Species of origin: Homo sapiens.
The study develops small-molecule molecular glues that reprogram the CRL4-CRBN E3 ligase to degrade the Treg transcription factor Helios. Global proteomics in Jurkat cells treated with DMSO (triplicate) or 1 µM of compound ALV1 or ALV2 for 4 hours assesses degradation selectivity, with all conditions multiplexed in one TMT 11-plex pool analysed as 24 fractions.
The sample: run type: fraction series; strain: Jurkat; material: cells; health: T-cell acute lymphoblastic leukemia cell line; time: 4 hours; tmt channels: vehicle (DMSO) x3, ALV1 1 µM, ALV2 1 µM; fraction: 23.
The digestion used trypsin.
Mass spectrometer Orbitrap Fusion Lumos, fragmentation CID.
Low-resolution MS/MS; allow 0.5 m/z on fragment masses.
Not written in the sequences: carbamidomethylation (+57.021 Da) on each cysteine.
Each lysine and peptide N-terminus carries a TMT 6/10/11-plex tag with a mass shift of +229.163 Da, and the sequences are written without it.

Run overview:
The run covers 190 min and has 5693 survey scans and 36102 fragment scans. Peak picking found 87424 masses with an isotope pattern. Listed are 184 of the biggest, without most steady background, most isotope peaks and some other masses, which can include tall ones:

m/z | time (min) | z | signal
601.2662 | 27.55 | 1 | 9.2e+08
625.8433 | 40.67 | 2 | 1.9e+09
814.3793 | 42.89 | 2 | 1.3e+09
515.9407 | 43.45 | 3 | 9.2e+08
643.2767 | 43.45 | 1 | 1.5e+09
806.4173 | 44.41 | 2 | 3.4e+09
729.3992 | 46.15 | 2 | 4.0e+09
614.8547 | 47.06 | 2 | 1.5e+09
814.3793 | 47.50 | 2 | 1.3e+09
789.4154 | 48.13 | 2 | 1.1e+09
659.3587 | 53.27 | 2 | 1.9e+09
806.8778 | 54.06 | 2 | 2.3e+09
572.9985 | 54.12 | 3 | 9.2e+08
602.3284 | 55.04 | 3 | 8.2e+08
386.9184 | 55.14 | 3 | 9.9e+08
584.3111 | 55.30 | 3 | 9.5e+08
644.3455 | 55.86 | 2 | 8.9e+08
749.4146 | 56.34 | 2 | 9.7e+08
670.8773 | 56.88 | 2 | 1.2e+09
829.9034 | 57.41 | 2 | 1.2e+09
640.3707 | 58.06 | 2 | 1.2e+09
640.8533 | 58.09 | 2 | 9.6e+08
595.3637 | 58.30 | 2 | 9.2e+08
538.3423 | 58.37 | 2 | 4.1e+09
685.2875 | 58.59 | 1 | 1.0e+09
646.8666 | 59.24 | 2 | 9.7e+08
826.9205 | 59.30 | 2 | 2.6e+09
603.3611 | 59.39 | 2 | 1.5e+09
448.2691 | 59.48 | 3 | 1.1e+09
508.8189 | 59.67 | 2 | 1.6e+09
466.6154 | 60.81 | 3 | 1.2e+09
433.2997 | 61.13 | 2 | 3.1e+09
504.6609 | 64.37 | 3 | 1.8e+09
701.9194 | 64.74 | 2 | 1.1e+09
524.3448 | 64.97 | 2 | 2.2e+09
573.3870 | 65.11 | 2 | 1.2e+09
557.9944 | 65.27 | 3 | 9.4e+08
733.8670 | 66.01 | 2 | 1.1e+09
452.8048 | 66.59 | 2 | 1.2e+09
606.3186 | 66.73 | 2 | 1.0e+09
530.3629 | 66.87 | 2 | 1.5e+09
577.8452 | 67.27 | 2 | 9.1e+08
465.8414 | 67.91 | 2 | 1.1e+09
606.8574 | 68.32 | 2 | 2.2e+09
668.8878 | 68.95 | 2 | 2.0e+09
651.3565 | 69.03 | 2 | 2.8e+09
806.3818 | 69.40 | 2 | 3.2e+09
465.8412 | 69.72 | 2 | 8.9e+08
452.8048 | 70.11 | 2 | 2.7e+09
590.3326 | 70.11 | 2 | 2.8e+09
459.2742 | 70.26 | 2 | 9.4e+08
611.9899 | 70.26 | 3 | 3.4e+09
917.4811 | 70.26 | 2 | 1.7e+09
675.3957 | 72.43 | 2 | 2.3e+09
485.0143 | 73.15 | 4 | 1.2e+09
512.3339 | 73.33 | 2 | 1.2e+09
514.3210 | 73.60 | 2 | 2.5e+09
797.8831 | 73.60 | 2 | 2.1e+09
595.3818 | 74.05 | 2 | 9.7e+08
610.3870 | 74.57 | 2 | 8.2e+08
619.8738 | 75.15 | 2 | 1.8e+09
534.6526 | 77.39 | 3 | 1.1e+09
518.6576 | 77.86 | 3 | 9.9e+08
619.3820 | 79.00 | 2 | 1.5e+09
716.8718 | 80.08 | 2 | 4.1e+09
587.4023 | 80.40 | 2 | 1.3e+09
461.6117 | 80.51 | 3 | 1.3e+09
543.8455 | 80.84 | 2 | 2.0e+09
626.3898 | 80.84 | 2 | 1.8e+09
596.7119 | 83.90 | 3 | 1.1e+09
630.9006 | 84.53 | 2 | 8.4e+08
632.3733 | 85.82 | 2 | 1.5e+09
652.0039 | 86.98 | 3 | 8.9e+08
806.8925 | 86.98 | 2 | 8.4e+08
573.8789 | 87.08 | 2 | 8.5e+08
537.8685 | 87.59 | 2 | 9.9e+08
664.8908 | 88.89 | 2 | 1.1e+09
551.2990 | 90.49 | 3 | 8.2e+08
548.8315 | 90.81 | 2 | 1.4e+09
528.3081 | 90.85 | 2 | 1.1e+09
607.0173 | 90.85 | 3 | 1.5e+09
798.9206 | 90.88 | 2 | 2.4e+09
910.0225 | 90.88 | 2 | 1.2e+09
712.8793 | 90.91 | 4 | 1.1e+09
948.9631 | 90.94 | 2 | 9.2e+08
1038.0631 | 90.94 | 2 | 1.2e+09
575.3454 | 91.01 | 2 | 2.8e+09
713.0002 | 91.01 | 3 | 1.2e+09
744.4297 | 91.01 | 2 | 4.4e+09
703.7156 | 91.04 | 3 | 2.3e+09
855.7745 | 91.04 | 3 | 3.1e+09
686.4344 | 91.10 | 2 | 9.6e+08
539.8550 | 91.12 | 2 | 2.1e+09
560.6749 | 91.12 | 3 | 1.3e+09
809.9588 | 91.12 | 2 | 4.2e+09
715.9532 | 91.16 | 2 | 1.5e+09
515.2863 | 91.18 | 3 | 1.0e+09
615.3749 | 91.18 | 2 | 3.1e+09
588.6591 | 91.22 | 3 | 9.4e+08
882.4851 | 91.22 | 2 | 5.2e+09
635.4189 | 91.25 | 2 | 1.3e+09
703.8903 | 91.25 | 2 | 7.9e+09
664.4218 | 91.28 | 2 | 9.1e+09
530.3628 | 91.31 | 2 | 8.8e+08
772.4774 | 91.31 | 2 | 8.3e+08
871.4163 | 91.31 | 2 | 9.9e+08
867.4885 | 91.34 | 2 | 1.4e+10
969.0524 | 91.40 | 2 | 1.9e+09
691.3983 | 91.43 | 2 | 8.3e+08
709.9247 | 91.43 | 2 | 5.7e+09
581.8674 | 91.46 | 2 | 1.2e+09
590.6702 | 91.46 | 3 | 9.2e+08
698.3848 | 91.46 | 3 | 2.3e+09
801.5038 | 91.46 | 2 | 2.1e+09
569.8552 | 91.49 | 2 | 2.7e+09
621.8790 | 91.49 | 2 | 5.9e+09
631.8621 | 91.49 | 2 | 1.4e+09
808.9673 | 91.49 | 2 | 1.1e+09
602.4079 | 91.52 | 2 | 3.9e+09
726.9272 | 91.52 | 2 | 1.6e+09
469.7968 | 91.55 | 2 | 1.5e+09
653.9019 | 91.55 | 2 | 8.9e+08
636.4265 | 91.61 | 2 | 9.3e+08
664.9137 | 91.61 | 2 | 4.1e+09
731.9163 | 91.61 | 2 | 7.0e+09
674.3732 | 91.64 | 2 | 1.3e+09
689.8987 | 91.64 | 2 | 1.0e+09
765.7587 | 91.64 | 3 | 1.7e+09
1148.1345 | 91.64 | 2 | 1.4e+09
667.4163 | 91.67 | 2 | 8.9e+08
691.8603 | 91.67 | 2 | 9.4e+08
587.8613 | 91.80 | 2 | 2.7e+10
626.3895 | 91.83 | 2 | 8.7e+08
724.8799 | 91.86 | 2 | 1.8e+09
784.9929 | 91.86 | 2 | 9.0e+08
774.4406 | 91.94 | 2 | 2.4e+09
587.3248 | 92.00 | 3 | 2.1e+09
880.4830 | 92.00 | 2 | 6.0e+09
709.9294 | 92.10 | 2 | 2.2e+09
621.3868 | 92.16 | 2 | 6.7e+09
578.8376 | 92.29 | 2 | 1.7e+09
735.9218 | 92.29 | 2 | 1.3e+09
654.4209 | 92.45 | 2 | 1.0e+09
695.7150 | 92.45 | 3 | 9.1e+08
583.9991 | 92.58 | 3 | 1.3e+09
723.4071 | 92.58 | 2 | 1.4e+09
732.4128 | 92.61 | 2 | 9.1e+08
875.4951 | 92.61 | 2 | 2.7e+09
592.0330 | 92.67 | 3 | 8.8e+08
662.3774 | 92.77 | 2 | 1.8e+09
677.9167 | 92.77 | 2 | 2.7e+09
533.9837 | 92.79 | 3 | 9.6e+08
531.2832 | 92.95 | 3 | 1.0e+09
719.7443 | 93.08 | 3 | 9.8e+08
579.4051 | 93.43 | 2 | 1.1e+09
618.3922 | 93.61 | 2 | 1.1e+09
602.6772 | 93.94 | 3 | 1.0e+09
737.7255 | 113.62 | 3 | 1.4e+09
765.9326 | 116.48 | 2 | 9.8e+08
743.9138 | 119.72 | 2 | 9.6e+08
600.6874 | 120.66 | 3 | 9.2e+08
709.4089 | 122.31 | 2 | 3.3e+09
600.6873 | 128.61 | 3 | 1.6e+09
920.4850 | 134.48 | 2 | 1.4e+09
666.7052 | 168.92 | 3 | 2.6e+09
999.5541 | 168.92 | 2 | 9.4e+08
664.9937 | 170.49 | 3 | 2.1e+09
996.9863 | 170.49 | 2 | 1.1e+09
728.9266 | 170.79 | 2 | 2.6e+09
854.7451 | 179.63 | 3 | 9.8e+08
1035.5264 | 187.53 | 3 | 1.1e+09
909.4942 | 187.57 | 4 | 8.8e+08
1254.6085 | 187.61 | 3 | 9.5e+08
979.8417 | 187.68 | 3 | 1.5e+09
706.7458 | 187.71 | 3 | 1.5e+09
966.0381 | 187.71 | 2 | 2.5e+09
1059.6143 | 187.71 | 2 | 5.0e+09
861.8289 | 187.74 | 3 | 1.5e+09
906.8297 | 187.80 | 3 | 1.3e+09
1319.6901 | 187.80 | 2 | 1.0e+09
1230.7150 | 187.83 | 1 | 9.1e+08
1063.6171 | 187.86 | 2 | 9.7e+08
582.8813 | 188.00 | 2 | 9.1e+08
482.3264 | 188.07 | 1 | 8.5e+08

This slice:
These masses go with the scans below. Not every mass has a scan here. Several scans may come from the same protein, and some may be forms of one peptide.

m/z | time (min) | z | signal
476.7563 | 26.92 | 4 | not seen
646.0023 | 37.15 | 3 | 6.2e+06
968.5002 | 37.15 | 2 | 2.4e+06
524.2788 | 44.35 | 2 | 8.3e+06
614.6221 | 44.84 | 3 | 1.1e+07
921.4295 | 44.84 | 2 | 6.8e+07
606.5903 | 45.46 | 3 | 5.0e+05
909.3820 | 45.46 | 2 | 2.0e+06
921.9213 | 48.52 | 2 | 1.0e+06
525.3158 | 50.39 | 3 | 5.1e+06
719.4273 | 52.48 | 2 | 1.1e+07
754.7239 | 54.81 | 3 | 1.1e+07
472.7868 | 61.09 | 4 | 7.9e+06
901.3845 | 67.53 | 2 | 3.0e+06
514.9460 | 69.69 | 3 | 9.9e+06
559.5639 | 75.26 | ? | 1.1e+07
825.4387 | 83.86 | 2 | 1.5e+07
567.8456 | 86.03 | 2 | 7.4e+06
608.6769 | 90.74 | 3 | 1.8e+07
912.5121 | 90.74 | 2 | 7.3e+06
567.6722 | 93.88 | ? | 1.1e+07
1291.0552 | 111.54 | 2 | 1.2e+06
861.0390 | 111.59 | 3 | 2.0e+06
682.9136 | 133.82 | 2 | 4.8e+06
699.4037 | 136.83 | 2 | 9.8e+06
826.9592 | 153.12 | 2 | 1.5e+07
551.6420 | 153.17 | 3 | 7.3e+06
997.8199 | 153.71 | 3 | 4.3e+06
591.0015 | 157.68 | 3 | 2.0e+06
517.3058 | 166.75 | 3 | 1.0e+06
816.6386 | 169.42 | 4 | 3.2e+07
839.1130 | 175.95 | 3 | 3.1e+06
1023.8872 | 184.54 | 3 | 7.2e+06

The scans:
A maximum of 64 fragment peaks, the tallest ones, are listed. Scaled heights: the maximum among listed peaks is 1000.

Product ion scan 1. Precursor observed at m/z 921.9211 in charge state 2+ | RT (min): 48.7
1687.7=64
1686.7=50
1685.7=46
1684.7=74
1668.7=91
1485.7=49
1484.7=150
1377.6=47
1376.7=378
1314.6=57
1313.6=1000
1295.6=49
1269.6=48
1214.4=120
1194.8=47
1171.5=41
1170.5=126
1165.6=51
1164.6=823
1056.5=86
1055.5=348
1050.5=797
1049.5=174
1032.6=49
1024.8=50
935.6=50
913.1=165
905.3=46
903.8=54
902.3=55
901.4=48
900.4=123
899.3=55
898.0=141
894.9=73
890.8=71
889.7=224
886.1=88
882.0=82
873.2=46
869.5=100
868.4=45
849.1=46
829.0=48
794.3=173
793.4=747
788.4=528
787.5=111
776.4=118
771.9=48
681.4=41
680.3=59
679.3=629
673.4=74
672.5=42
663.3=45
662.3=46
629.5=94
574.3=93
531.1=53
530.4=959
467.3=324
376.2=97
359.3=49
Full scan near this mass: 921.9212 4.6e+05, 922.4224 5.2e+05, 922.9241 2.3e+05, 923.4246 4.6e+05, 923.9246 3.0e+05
Peak annotations: 467.3 is y3; 679.3 is y5; 793.4 is y6; 1055.5 is y8; 1170.5 is y9; 1269.6 is y10; 1484.7 is y12; 359.3 is b1; 574.3 is b3; 673.4 is b4; 788.4 is b5; 935.6 is b6; 1050.5 is b7; 1164.6 is b8; 1376.7 is b10; 1668.7 is b12; 662.3 is y5-17; 776.4 is y6-17; 1032.6 is b7-18; 913.1 is p-18(2+); 680.3 is y5 M+1; 794.3 is y6 M+1; 1056.5 is y8 M+1; 1165.6 is b8 M+1; 1171.5 is y9 M+1; 1377.6 is b10 M+1; 1485.7 is y12 M+1
Best candidate: Q(+0.98)SQVDFDNPDYER (98%)

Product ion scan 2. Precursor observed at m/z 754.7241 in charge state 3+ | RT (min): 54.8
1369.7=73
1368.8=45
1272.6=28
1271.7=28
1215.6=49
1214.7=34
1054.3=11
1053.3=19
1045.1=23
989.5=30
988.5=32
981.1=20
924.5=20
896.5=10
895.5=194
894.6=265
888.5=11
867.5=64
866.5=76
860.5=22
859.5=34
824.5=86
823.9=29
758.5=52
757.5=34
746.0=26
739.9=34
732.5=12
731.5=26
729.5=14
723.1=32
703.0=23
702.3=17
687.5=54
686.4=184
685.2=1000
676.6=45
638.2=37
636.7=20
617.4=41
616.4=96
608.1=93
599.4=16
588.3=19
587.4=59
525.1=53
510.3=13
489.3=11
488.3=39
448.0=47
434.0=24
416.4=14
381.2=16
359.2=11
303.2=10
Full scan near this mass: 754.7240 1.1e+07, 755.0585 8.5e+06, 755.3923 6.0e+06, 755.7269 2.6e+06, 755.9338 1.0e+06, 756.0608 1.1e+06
Peak annotations: 303.2 is y2; 416.4 is y3; 616.4 is y5; 731.5 is y6; 859.5 is y7; 988.5 is y8; 1214.7 is y10; 608.1 is y10(2+); 1271.7 is y11; 1368.8 is y12; 685.2 is y12(2+); 488.3 is b2; 587.4 is b3; 757.5 is b5; 894.6 is b6; 448.0 is b6(2+); 638.2 is b10(2+); 823.9 is b13(2+); 866.5 is a6; 489.3 is b2 M+1; 588.3 is b3 M+1; 617.4 is y5 M+1; 732.5 is y6 M+1; 860.5 is y7 M+1; 895.5 is b6 M+1
Best candidate: EEVVAHPGPEEQDSLLQR (99%)

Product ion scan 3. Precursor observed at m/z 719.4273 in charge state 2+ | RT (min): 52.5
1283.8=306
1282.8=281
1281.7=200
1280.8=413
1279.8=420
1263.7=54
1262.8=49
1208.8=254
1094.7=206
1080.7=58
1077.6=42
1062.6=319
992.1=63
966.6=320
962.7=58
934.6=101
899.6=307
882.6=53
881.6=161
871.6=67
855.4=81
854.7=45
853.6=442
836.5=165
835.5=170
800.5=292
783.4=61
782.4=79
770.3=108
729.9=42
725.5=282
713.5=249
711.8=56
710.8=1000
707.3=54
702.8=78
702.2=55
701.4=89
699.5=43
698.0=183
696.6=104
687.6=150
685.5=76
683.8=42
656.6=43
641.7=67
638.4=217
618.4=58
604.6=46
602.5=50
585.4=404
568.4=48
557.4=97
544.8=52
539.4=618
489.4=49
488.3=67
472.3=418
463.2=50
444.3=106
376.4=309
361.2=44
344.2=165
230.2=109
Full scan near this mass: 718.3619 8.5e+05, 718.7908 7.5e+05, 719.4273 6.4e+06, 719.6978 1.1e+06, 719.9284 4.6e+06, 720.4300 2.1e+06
Peak annotations: 376.4 is y1; 539.4 is y2; 638.4 is y3; 725.5 is y4; 853.6 is y5; 966.6 is y6; 1094.7 is y7; 344.2 is b1; 472.3 is b2; 585.4 is b3; 713.5 is b4; 800.5 is b5; 899.6 is b6; 1062.6 is b7; 835.5 is y5-18; 1077.6 is y7-17; 568.4 is b3-17; 782.4 is b5-18; 881.6 is b6-18; 444.3 is a2; 557.4 is a3; 685.5 is a4; 871.6 is a6; 710.8 is p-18(2+); 854.7 is y5 M+1
Best candidate: NQLQSVYK (99%)

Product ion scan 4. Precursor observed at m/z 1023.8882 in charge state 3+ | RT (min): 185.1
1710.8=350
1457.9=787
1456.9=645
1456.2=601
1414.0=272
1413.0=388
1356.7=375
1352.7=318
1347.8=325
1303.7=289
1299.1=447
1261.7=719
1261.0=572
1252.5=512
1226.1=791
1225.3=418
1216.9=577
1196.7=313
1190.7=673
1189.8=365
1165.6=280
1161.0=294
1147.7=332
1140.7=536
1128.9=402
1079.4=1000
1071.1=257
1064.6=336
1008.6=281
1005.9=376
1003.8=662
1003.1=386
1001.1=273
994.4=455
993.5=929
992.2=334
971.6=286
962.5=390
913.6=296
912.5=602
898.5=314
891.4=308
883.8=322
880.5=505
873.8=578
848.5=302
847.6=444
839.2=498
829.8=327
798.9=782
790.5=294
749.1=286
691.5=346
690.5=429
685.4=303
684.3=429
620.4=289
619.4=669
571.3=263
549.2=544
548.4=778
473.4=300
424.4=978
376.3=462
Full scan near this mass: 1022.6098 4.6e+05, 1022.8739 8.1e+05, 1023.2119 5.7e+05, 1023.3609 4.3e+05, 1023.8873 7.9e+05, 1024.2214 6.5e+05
Peak annotations: nothing assigned
Best candidate: unknown

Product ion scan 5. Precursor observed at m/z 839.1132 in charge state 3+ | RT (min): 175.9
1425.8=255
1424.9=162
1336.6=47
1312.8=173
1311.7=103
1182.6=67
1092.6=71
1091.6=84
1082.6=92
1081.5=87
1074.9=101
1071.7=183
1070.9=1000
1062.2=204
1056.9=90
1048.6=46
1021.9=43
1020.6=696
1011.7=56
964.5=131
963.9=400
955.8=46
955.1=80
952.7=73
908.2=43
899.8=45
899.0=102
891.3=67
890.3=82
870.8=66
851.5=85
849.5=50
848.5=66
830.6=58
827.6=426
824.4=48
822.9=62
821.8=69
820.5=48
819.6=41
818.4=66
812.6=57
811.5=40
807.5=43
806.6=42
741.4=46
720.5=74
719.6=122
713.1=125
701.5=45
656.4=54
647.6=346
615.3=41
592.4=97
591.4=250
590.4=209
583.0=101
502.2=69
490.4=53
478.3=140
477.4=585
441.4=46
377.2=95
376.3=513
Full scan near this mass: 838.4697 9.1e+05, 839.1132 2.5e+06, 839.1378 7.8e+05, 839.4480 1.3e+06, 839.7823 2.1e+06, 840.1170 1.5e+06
Peak annotations: 376.3 is y1; 477.4 is y2; 590.4 is y3; 719.6 is y4; 848.5 is y5; 1091.6 is y7; 490.4 is b2; 591.4 is b3; 851.5 is b5; 952.7 is b6; 1081.5 is b7; 1182.6 is b8; 1311.7 is b9; 656.4 is b9(2+); 1424.9 is b10; 713.1 is b10(2+); 899.0 is b13(2+); 963.9 is b14(2+); 1070.9 is b16(2+); 701.5 is y4-18; 830.6 is y5-18; 583.0 is b8-18(2+); 647.6 is b9-18(2+); 377.2 is y1 M+1; 478.3 is y2 M+1; 592.4 is b3 M+1; 720.5 is y4 M+1; 1092.6 is y7 M+1
Best candidate: LFTPYTETEINEEELTK (99%)

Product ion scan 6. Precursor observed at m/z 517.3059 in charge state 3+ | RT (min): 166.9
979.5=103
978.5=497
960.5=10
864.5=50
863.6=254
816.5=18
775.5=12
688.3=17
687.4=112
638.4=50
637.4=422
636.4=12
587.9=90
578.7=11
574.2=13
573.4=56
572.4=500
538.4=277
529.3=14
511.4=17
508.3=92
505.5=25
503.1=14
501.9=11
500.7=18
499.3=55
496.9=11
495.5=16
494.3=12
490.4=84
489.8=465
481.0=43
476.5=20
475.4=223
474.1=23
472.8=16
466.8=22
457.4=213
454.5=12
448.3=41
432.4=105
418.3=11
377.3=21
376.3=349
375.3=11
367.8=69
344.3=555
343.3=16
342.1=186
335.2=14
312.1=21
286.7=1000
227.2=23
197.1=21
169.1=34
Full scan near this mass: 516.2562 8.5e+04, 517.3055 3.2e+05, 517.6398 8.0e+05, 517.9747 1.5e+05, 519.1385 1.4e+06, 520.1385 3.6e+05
Peak annotations: 376.3 is y1; 475.4 is y2; 572.4 is y3; 286.7 is y3(2+); 687.4 is y4; 344.3 is y4(2+); 816.5 is y5; 490.4 is b2; 637.4 is b3; 367.8 is b4(2+); 863.6 is b5; 432.4 is b5(2+); 978.5 is b6; 489.8 is b6(2+); 538.4 is b7(2+); 587.9 is b8(2+); 448.3 is y6-18(2+); 457.4 is y6(2+) or y2-18; 377.3 is y1 M+1; 476.5 is y2 M+1; 573.4 is y3 M+1; 638.4 is b3 M+1; 688.3 is y4 M+1; 864.5 is b5 M+1; 979.5 is b6 M+1
Best candidate: LFFPEDPVK (99%)

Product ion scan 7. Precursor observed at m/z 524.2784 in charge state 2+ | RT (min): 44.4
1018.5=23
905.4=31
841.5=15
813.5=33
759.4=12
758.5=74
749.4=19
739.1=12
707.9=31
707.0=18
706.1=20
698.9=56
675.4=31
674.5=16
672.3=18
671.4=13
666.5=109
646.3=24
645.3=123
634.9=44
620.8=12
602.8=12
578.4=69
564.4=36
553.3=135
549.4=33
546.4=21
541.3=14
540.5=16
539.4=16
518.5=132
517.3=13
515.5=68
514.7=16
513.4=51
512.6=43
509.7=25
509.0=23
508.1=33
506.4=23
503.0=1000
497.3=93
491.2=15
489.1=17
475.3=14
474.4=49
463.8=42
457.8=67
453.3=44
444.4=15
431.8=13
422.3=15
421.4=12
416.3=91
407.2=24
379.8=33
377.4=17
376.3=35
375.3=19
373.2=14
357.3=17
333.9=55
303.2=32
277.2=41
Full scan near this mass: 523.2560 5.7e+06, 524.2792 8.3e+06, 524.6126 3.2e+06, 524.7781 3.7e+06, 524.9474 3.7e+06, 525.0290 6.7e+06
Peak annotations: nothing assigned
Best candidate: no confident match

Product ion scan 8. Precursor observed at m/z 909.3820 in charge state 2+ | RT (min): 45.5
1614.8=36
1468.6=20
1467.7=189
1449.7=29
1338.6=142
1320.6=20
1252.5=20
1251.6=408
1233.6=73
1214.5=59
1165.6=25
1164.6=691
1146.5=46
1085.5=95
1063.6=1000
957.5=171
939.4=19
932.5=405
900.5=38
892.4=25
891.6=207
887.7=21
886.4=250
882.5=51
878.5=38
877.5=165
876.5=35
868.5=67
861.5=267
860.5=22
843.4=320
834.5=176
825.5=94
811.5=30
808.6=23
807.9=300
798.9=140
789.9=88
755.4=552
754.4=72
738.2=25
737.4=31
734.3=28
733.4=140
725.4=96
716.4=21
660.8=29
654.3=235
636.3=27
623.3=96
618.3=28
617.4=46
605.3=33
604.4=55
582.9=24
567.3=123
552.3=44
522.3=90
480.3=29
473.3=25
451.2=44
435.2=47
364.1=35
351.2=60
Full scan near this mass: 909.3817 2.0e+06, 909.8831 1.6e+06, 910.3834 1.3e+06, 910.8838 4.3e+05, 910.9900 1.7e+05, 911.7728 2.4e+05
Peak annotations: 351.2 is y3; 480.3 is y4; 567.3 is y5; 654.3 is y6; 755.4 is y7; 886.4 is y8; 957.5 is y9; 1085.5 is y10; 1214.5 is y11; 473.3 is b2; 604.4 is b3; 733.4 is b4; 861.5 is b5; 932.5 is b6; 1063.6 is b7; 1164.6 is b8; 1251.6 is b9; 1338.6 is b10; 1467.7 is b11; 1614.8 is b12; 636.3 is y6-18; 737.4 is y7-18; 868.5 is y8-18; 939.4 is y9-18; 716.4 is b4-17; 843.4 is b5-18; 1146.5 is b8-18; 1233.6 is b9-18; 1320.6 is b10-18; 1449.7 is b11-18; 900.5 is p-18(2+); 734.3 is b4 M+1; 1165.6 is b8 M+1; 1252.5 is b9 M+1; 1468.6 is b11 M+1
Best candidate: QDMEQAMTSSEM(+15.99)AN (98%)

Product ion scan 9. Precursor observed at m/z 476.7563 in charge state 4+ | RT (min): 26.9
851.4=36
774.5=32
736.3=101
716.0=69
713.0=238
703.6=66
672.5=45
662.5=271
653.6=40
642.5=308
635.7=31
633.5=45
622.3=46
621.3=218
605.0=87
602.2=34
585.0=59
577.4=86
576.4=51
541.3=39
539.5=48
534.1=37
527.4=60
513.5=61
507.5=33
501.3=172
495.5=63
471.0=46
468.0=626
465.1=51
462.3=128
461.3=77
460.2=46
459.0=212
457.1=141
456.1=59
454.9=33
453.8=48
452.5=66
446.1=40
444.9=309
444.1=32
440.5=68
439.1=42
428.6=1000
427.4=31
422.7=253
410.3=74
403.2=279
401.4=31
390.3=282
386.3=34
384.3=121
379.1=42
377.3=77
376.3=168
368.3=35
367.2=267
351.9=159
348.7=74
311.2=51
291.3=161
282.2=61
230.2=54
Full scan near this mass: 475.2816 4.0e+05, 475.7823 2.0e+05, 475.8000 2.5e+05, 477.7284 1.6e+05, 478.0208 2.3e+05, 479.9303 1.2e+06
Peak annotations: 403.2 is y3; 621.3 is y5; 736.3 is y6; 851.4 is y7; 605.0 is y8(2+); 662.5 is y9(2+); 713.0 is y10(2+); 367.2 is b1; 291.3 is b3(2+); 390.3 is b6(3+); 642.5 is b7(2+); 428.6 is b7(3+); 501.3 is b9(3+); 577.4 is b11(3+); 462.3 is b2-18; 368.3 is b1 M+1; 622.3 is y5 M+1
Best candidate: HITDKDDFANNR (99%)

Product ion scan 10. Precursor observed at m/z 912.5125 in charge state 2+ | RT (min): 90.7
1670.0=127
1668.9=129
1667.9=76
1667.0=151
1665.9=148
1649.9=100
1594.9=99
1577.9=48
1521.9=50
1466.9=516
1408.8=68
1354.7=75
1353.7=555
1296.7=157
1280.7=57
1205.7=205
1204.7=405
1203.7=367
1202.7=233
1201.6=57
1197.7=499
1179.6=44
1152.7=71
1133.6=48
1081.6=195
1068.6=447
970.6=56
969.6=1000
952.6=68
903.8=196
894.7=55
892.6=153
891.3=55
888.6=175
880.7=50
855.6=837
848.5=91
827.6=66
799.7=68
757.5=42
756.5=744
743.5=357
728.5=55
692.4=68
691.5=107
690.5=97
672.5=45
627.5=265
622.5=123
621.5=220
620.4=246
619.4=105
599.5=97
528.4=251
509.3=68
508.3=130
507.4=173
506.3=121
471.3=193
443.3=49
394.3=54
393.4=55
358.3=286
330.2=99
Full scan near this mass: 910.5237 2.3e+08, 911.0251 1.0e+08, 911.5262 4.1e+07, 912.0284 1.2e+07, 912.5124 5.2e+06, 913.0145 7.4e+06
Peak annotations: 672.5 is y5; 743.5 is y6; 969.6 is y8; 1068.6 is y9; 1197.7 is y10; 1296.7 is y11; 1353.7 is y12; 1466.9 is y13; 358.3 is b1; 471.3 is b2; 528.4 is b3; 627.5 is b4; 756.5 is b5; 855.6 is b6; 952.6 is b7; 1081.6 is b8; 1152.7 is b9; 1280.7 is b10; 1408.8 is b11; 1521.9 is b12; 1649.9 is b13; 1179.6 is y10-18; 330.2 is a1; 443.3 is a2; 728.5 is a5; 827.6 is a6; 599.5 is a4 or y10(2+); 903.8 is p-18(2+); 757.5 is b5 M+1; 970.6 is y8 M+1; 1354.7 is y12 M+1
Best candidate: QLGVEVPEAQQLQR (99%)

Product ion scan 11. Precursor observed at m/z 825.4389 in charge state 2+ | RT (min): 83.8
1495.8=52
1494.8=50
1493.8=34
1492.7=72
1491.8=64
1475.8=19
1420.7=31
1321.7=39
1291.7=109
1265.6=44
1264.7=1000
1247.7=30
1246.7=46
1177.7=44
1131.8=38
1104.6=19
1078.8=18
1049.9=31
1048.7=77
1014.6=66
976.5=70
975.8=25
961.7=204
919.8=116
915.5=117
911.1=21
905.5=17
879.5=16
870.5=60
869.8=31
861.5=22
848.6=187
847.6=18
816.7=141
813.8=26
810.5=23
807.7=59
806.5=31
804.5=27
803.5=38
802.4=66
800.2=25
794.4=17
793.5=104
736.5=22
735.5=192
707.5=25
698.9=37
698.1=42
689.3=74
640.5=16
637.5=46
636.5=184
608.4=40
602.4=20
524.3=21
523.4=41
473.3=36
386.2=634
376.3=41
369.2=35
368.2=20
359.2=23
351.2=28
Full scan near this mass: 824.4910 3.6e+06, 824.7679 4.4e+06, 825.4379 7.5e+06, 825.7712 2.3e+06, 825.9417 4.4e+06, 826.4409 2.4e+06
Peak annotations: 386.2 is y4; 602.4 is y6; 689.3 is y7; 802.4 is y8; 915.5 is y9; 1014.6 is y10; 1177.7 is y11; 1291.7 is y12; 359.2 is b1; 473.3 is b2; 636.5 is b3; 735.5 is b4; 848.6 is b5; 961.7 is b6; 1048.7 is b7; 1264.7 is b9; 1321.7 is b10; 1475.8 is b12; 368.2 is y4-18; 369.2 is y4-17; 1131.8 is b8-18; 1246.7 is b9-18; 608.4 is a3; 707.5 is a4; 816.7 is p-18(2+); 637.5 is b3 M+1; 736.5 is b4 M+1; 803.5 is y8 M+1; 1265.6 is b9 M+1
Best candidate: ENYVLLSTDGPGR (99%)

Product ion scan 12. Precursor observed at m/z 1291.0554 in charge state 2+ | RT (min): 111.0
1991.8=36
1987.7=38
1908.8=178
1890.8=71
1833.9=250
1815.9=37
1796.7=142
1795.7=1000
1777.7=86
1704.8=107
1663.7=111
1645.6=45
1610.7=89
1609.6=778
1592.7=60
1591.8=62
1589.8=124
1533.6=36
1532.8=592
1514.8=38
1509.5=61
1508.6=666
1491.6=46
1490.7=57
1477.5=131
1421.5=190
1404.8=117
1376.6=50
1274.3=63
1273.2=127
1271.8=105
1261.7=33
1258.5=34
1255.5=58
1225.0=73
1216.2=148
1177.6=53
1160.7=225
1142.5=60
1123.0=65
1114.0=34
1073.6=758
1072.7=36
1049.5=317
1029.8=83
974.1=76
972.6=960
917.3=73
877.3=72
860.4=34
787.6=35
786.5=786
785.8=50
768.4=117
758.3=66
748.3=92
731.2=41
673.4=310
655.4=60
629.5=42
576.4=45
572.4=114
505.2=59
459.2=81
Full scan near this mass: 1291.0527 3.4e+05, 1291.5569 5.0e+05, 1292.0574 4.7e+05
Peak annotations: 505.2 is y5; 576.4 is y6; 748.3 is y8; 877.3 is y9; 1049.5 is y11; 1177.6 is y12; 1421.5 is y14; 1508.6 is y15; 1609.6 is y16; 1795.7 is y17; 1908.8 is y18; 459.2 is b2; 572.4 is b3; 673.4 is b4; 786.5 is b5; 972.6 is b6; 1073.6 is b7; 1160.7 is b8; 1404.8 is b10; 1532.8 is b11; 1589.8 is b12; 1704.8 is b13; 1833.9 is b14; 860.4 is y9-17; 1490.7 is y15-18; 1591.8 is y16-18; 1777.7 is y17-18; 1991.8 is y19-18; 655.4 is b4-18; 768.4 is b5-18; 1142.5 is b8-18; 1271.8 is b9-18; 1514.8 is b11-18; 1815.9 is b14-18; 1261.7 is a9; 787.6 is b5 M+1; 1509.5 is y15 M+1; 1533.6 is b11 M+1; 1592.7 is y16-18 M+1; 1610.7 is y16 M+1; 1796.7 is y17 M+1
Best candidate: DNLTLWTSEN(+0.98)QGDEGDAGEGEN (90%)

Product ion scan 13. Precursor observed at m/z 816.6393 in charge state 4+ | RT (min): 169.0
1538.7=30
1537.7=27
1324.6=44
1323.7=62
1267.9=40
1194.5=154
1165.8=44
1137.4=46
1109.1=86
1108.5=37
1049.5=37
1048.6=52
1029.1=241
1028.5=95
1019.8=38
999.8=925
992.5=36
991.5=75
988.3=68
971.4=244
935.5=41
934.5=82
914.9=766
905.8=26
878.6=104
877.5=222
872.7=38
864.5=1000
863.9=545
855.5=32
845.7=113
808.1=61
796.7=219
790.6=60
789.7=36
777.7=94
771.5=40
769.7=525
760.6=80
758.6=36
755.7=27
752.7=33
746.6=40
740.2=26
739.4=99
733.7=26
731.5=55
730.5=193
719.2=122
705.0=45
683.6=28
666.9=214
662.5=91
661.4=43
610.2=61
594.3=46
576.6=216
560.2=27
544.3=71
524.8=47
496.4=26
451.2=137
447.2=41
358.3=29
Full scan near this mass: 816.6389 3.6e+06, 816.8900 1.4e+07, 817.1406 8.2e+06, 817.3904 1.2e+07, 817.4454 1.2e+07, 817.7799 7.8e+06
Peak annotations: 683.6 is y11(2+); 863.9 is y14(2+); 576.6 is y14(3+); 914.9 is y15(2+); 971.4 is y16(2+); 1028.5 is y17(2+); 1108.5 is y18(2+); 739.4 is y18(3+); 1137.4 is y19(2+); 1165.8 is y20(2+); 777.7 is y20(3+); 1194.5 is y21(2+); 796.7 is y21(3+); 1267.9 is y22(2+); 845.7 is y22(3+); 358.3 is b1; 544.3 is b2; 730.5 is b3; 877.5 is b4; 934.5 is b5; 991.5 is b6; 1048.6 is b7; 1323.7 is b9; 662.5 is b9(2+); 719.2 is b10(2+); 1537.7 is b11; 769.7 is b11(2+); 731.5 is b3 M+1; 878.6 is b4 M+1; 935.5 is b5 M+1; 1049.5 is b7 M+1; 1324.6 is b9 M+1; 1538.7 is b11 M+1
Best candidate: QWWFGGGCDLTPTYLNQEDAVHFHR (99%)

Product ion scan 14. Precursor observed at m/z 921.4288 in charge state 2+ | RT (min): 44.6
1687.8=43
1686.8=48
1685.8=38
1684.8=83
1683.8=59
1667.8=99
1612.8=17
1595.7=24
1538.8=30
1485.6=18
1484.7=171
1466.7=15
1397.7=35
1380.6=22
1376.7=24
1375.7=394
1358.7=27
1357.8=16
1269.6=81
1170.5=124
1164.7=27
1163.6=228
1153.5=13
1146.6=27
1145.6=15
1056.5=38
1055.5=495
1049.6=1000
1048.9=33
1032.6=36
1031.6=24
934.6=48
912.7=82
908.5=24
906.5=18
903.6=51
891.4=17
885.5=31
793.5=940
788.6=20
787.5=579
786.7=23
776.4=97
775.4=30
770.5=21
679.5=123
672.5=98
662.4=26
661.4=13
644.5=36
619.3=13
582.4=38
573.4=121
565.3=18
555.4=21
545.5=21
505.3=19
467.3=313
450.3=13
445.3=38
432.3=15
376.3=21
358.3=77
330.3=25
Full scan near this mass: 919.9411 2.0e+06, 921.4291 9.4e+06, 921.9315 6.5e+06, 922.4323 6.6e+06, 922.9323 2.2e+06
Compared with scan 1, this peptide measures about 0.98 Da lighter. The peaks in common include scan 1's y3, y5, y6, y8, y9, y10 and y12.
Peak annotations: 467.3 is y3; 582.4 is y4; 679.5 is y5; 793.5 is y6; 908.5 is y7; 1055.5 is y8; 1170.5 is y9; 1269.6 is y10; 1397.7 is y11; 1484.7 is y12; 358.3 is b1; 445.3 is b2; 573.4 is b3; 672.5 is b4; 787.5 is b5; 934.6 is b6; 1049.6 is b7; 1163.6 is b8; 1375.7 is b10; 1538.8 is b11; 1667.8 is b12; 450.3 is y3-17; 565.3 is y4-17; 661.4 is y5-18; 662.4 is y5-17; 775.4 is y6-18; 776.4 is y6-17; 891.4 is y7-17; 1153.5 is y9-17; 1380.6 is y11-17; 1466.7 is y12-18; 555.4 is b3-18; 770.5 is b5-17; 1031.6 is b7-18; 1032.6 is b7-17; 1146.6 is b8-17; 1357.8 is b10-18; 1358.7 is b10-17; 330.3 is a1; 545.5 is a3; 644.5 is a4; 912.7 is p-18(2+); 788.6 is b5 M+1; 1056.5 is y8 M+1; 1164.7 is b8 M+1; 1376.7 is b10 M+1; 1485.6 is y12 M+1
Best candidate: QSQVDFDNPDYER (99%)

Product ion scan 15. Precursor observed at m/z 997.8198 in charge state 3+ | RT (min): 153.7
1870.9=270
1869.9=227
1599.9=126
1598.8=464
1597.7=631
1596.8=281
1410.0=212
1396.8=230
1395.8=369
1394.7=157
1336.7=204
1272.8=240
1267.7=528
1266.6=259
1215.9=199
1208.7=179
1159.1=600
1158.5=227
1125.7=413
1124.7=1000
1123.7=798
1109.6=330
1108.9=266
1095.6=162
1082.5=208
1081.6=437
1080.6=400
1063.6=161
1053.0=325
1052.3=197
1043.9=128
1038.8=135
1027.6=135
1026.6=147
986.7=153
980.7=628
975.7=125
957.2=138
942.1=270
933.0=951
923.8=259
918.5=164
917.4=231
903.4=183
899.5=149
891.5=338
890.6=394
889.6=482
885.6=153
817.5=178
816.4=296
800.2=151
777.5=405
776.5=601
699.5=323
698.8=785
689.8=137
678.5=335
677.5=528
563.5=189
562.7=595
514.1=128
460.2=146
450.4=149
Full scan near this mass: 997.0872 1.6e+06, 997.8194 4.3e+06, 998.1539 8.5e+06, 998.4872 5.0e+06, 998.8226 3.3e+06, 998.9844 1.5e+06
Peak annotations: 450.4 is y3; 677.5 is y5; 776.5 is y6; 889.6 is y7; 1026.6 is y8; 514.1 is y8(2+); 1123.7 is y9; 1395.8 is y12; 698.8 is y12(2+); 1597.7 is y14; 460.2 is b2; 816.4 is b5; 917.4 is b6; 1080.6 is b7; 1394.7 is b9; 1596.8 is b11; 1052.3 is b16(2+); 1108.9 is b17(2+); 1158.5 is b18(2+); 899.5 is b6-18; 1063.6 is b7-17; 1266.6 is b8 or y21(2+); 817.5 is b5 M+1; 918.5 is b6 M+1; 1396.8 is y12 M+1; 1598.8 is y14 M+1
Best candidate: DDNLETYWQSDGSQPHLVNIQFR (99%)

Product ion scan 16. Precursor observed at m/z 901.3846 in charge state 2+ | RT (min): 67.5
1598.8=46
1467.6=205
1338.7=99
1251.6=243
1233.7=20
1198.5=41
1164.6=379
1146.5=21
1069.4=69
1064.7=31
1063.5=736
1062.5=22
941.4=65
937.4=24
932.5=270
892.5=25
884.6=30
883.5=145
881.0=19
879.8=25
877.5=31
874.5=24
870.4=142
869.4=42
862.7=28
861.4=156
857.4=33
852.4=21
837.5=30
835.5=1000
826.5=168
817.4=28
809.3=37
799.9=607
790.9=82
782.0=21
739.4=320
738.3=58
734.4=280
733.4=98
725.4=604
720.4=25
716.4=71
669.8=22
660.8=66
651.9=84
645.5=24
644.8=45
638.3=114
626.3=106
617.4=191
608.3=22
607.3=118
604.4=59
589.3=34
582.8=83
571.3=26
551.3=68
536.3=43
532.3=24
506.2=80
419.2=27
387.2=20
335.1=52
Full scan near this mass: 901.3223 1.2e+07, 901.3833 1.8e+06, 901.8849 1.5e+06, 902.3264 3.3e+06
Compared with scan 8, the neutral mass is about 15.99 Da lighter. Shared peaks include scan 8's b4, b5, b6, b7, b8, b9, b10 and b11. Shifted by that mass: that scan's b12 to 1598.8, y3 to 335.1, y5 to 551.3, y6 to 638.3, y7 to 739.4.
Peak annotations: 335.1 is y3; 551.3 is y5; 638.3 is y6; 739.4 is y7; 870.4 is y8; 941.4 is y9; 1069.4 is y10; 1198.5 is y11; 604.4 is b3; 733.4 is b4; 861.4 is b5; 932.5 is b6; 1063.5 is b7; 1164.6 is b8; 1251.6 is b9; 1338.7 is b10; 1467.6 is b11; 1598.8 is b12; 852.4 is y8-18; 716.4 is b4-17; 1146.5 is b8-18; 1233.7 is b9-18; 892.5 is p-18(2+); 1064.7 is b7 M+1
Best candidate: QDMEQAMTSSEMAN (99%)

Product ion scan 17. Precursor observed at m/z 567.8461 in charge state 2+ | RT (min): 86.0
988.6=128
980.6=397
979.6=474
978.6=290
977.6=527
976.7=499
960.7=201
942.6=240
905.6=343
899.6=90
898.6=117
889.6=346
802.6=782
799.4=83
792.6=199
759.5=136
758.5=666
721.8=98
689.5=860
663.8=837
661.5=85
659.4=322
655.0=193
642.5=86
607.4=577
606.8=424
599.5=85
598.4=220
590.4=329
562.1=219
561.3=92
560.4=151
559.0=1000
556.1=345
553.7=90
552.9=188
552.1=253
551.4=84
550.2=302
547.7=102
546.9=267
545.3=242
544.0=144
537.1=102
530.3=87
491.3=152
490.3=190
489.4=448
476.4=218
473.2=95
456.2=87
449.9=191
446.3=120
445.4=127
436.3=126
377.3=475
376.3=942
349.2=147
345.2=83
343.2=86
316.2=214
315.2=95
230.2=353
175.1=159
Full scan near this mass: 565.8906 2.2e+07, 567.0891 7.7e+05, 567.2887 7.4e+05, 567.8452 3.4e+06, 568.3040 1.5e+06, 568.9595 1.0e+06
Peak annotations: 175.1 is y1; 446.3 is y4; 545.3 is y5; 659.4 is y6; 758.5 is y7; 476.4 is b2; 590.4 is b3; 689.5 is b4; 802.6 is b5; 889.6 is b6; 960.7 is b7; 942.6 is b7-18; 349.2 is a1; 661.5 is a4; 559.0 is p-18(2+); 759.5 is y7 M+1
Best candidate: FVNVISAR (99%)

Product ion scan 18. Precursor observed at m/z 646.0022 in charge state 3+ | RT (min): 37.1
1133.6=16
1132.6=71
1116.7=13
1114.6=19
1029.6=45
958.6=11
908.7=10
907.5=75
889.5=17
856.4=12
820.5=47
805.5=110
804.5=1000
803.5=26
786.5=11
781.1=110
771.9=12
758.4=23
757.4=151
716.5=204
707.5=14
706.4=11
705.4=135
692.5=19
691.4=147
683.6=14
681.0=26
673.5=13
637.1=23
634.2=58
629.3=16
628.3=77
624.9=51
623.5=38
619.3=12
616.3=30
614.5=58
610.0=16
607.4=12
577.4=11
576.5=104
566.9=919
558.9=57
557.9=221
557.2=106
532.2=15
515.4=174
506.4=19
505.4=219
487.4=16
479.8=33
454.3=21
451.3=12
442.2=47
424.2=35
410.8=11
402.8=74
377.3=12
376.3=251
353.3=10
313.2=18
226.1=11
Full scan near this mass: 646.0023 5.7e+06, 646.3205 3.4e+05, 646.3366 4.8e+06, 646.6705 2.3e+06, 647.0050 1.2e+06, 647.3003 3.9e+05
Peak annotations: 376.3 is y1; 505.4 is y2; 576.5 is y3; 691.4 is y4; 820.5 is y5; 907.5 is y6; 454.3 is y6(2+); 1132.6 is y9; 566.9 is y9(2+); 616.3 is y10(2+); 705.4 is b5; 804.5 is b6; 958.6 is b8; 479.8 is b8(2+); 1029.6 is b9; 515.4 is b9(2+); 623.5 is b11(2+); 716.5 is b13(2+); 781.1 is b14(2+); 803.5 is y5-17; 557.9 is y9-18(2+); 442.2 is b7-18(2+); 614.5 is b11-18(2+); 377.3 is y1 M+1; 506.4 is y2 M+1; 577.4 is y3 M+1; 692.5 is y4 M+1; 706.4 is b5 M+1; 805.5 is b6 M+1; 908.7 is y6 M+1; 1133.6 is y9 M+1
Best candidate: SASTEVPGASEDAEK (99%)

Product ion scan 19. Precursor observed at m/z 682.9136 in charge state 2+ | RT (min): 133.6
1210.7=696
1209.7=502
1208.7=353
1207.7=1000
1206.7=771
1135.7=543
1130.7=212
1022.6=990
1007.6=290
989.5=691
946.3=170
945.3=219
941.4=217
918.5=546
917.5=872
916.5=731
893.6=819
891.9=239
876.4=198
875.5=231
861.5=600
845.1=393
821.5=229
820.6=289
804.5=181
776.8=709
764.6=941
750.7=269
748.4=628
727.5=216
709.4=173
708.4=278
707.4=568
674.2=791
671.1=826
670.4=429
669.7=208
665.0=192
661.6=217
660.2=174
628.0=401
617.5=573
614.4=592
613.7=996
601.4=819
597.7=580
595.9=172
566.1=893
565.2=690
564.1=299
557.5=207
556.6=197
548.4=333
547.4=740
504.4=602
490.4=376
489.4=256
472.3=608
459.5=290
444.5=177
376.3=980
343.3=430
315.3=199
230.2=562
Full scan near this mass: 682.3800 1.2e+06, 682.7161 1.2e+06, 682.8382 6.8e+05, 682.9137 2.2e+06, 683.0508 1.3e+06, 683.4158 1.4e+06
Peak annotations: 376.3 is y1; 504.4 is y2; 617.5 is y3; 764.6 is y4; 893.6 is y5; 1022.6 is y6; 343.3 is b1; 472.3 is b2; 601.4 is b3; 748.4 is b4; 861.5 is b5; 989.5 is b6; 875.5 is y5-18; 315.3 is a1; 444.5 is a2; 674.2 is p-18(2+)
Best candidate: LEEFLQK (50%); alternatively IEEFIQK (50%)
These differ only by I and L, which have the same mass.

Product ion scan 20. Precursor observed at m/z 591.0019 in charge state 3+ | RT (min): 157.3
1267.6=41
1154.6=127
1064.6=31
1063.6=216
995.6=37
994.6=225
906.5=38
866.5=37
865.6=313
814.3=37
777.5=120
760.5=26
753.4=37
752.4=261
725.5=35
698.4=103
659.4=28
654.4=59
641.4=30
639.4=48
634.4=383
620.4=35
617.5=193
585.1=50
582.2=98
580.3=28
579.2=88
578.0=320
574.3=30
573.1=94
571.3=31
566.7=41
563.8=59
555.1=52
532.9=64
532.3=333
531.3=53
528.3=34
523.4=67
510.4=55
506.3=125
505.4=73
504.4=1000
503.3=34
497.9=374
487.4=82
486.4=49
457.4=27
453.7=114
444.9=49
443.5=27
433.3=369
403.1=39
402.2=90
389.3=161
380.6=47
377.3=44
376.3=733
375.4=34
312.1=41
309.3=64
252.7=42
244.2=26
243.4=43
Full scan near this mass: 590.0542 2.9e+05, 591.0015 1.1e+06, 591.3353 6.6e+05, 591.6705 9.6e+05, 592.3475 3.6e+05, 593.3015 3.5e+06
Peak annotations: 376.3 is y1; 504.4 is y2; 252.7 is y2(2+); 617.5 is y3; 309.3 is y3(2+); 777.5 is y4; 389.3 is y4(2+); 906.5 is y5; 453.7 is y5(2+); 510.4 is y6(2+); 639.4 is b3; 752.4 is b4; 865.6 is b5; 433.3 is b5(2+); 994.6 is b6; 497.9 is b6(2+); 1154.6 is b7; 578.0 is b7(2+); 1267.6 is b8; 634.4 is b8(2+); 486.4 is y2-18; 487.4 is y2-17; 760.5 is y4-17; 505.4 is y2 M+1; 753.4 is b4 M+1; 866.5 is b5 M+1; 995.6 is b6 M+1
Best candidate: M(+15.99)VYLLECLQK (99%)

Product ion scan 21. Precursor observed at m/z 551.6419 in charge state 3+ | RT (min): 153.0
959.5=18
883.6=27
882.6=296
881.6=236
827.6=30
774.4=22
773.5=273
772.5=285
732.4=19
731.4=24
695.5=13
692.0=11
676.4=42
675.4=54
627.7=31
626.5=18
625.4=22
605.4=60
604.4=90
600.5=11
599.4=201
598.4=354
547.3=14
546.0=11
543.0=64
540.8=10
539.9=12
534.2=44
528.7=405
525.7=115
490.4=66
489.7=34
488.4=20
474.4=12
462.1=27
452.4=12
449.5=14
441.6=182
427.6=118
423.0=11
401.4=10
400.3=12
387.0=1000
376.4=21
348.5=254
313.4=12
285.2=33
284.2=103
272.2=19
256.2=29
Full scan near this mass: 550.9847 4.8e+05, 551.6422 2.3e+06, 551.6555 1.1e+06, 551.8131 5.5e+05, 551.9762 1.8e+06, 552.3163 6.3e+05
Peak annotations: 604.4 is y5; 675.4 is y6; 772.5 is y7; 387.0 is y7(2+); 528.7 is y9(2+); 598.4 is b4; 348.5 is b5(2+); 881.6 is b6; 441.6 is b6(2+); 525.7 is b8(2+)
Best candidate: TGPLPWPAGFQPR (99%)

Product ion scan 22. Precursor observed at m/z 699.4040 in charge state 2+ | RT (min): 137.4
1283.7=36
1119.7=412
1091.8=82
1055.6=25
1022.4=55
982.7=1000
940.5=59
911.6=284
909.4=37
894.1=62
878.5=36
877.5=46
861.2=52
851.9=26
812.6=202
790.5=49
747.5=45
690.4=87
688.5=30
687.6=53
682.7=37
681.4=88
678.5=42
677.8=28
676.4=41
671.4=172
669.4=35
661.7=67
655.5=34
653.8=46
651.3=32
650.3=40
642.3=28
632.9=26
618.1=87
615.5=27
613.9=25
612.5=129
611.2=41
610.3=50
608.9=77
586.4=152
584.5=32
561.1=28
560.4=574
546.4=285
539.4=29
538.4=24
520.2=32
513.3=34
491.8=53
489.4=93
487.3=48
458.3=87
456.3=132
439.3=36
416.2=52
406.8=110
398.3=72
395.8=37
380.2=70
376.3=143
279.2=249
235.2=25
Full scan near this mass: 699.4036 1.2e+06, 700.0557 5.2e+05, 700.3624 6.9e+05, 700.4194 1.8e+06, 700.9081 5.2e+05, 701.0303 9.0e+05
Peak annotations: 279.2 is y2; 416.2 is y3; 487.3 is y4; 406.8 is y7(2+); 940.5 is y8; 1055.6 is y9; 458.3 is b2; 911.6 is b6; 982.7 is b7; 1119.7 is b8; 560.4 is b8(2+); 398.3 is y3-18; 681.4 is b4-18; 671.4 is a4; 1091.8 is a8; 586.4 is y5 or b3; 812.6 is b5 or y7; 690.4 is p-18(2+)
Best candidate: IDQILVAHPY (99%)

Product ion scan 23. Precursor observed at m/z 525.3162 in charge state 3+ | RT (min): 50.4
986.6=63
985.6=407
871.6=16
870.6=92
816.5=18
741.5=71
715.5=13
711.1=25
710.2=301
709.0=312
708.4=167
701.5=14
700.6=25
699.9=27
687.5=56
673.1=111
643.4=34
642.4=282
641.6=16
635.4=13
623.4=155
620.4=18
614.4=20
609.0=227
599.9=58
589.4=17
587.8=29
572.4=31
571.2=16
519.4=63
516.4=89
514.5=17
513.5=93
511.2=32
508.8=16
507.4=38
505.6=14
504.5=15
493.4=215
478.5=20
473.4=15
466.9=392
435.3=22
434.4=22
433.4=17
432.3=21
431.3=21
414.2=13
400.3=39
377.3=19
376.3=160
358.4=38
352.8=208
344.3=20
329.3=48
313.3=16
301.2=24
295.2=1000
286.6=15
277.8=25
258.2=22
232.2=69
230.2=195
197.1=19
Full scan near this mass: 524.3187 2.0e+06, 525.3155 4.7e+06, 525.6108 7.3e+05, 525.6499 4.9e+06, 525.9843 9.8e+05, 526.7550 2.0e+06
Peak annotations: 376.3 is y1; 295.2 is y3(2+); 352.8 is y4(2+); 466.9 is y6(2+); 587.8 is y8(2+); 623.4 is y9(2+); 329.3 is b1; 400.3 is b2; 513.5 is b3; 642.4 is b4; 741.5 is b5; 870.6 is b6; 985.6 is b7; 493.4 is b7(2+); 599.9 is b9(2+); 572.4 is y3-17; 687.5 is y4-17; 301.2 is a1; 377.3 is y1 M+1; 643.4 is b4 M+1; 871.6 is b6 M+1; 986.6 is b7 M+1
Best candidate: VALEVEDGRK (99%)

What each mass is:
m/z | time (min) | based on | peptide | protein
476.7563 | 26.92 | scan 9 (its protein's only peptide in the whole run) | HITDKDDFANNR | CAPN7 (rests on one peptide)
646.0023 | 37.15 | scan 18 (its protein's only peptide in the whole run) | SASTEVPGASEDAEK | AXIN1 (rests on one peptide)
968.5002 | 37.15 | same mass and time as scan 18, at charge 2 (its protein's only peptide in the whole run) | SASTEVPGASEDAEK | AXIN1 (rests on one peptide)
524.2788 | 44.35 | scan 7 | no label | -
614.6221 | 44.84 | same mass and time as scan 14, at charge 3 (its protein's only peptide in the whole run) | QSQVDFDNPDYER | HIF1AN (rests on one peptide)
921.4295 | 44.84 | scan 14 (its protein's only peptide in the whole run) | QSQVDFDNPDYER | HIF1AN (rests on one peptide)
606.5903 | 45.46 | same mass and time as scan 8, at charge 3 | QDMEQAMTSSEM(+15.99)AN | ARL1
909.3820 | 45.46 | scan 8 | QDMEQAMTSSEM(+15.99)AN | ARL1
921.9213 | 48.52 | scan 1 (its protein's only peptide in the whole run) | Q(+0.98)SQVDFDNPDYER | HIF1AN (rests on one peptide)
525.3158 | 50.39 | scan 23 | VALEVEDGRK | KDM5C (or a close relative)
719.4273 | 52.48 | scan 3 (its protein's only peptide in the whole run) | NQLQSVYK | PCGF1 (rests on one peptide)
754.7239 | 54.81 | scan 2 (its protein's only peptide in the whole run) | EEVVAHPGPEEQDSLLQR | KMT2B (rests on one peptide)
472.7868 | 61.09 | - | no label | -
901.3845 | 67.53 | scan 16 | QDMEQAMTSSEMAN | ARL1
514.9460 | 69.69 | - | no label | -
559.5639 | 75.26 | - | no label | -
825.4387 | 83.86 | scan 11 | ENYVLLSTDGPGR | PHYKPL
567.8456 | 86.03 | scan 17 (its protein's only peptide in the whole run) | FVNVISAR | NAGPA (rests on one peptide)
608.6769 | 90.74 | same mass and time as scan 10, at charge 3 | QLGVEVPEAQQLQR | KDM5C
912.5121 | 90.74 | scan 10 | QLGVEVPEAQQLQR | KDM5C
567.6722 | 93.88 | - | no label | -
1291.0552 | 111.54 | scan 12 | DNLTLWTSEN(+0.98)QGDEGDAGEGEN | YWHAB
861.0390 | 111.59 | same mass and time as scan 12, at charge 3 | DNLTLWTSEN(+0.98)QGDEGDAGEGEN | YWHAB
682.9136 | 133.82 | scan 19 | LEEFLQK (I or L uncertain) | N4BP1 (or a close relative)
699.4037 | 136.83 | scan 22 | IDQILVAHPY | N4BP1
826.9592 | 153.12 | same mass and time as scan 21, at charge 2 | TGPLPWPAGFQPR | LLGL1
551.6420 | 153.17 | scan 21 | TGPLPWPAGFQPR | LLGL1
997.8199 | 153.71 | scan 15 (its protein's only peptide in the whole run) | DDNLETYWQSDGSQPHLVNIQFR | ANAPC10 (rests on one peptide)
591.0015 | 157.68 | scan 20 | M(+15.99)VYLLECLQK | DDX41
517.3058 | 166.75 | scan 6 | LFFPEDPVK | PHYKPL
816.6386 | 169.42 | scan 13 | QWWFGGGCDLTPTYLNQEDAVHFHR | CPOX
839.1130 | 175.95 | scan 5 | LFTPYTETEINEEELTK | CHML
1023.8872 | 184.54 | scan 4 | no label | -

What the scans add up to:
- Scans 6 and 11: 2 peptides of 5-phosphohydroxy-L-lysine phospho-lyase (PHYKPL, Q8IUZ5). These scans cover residues 25-33 and 394-406 of its 450 residues.
- Scans 10 and 23: 2 peptides of Lysine-specific demethylase 5C (KDM5C, P41229). These scans cover residues 779-788 and 910-923 of its 1560 residues. 1 of the peptides could also come from a close relative.
- Scans 19 and 22: 2 peptides of NEDD4-binding protein 1 (N4BP1, O75113). These scans cover residues 767-773 and 874-883 of its 896 residues. 1 of the peptides could also come from a close relative.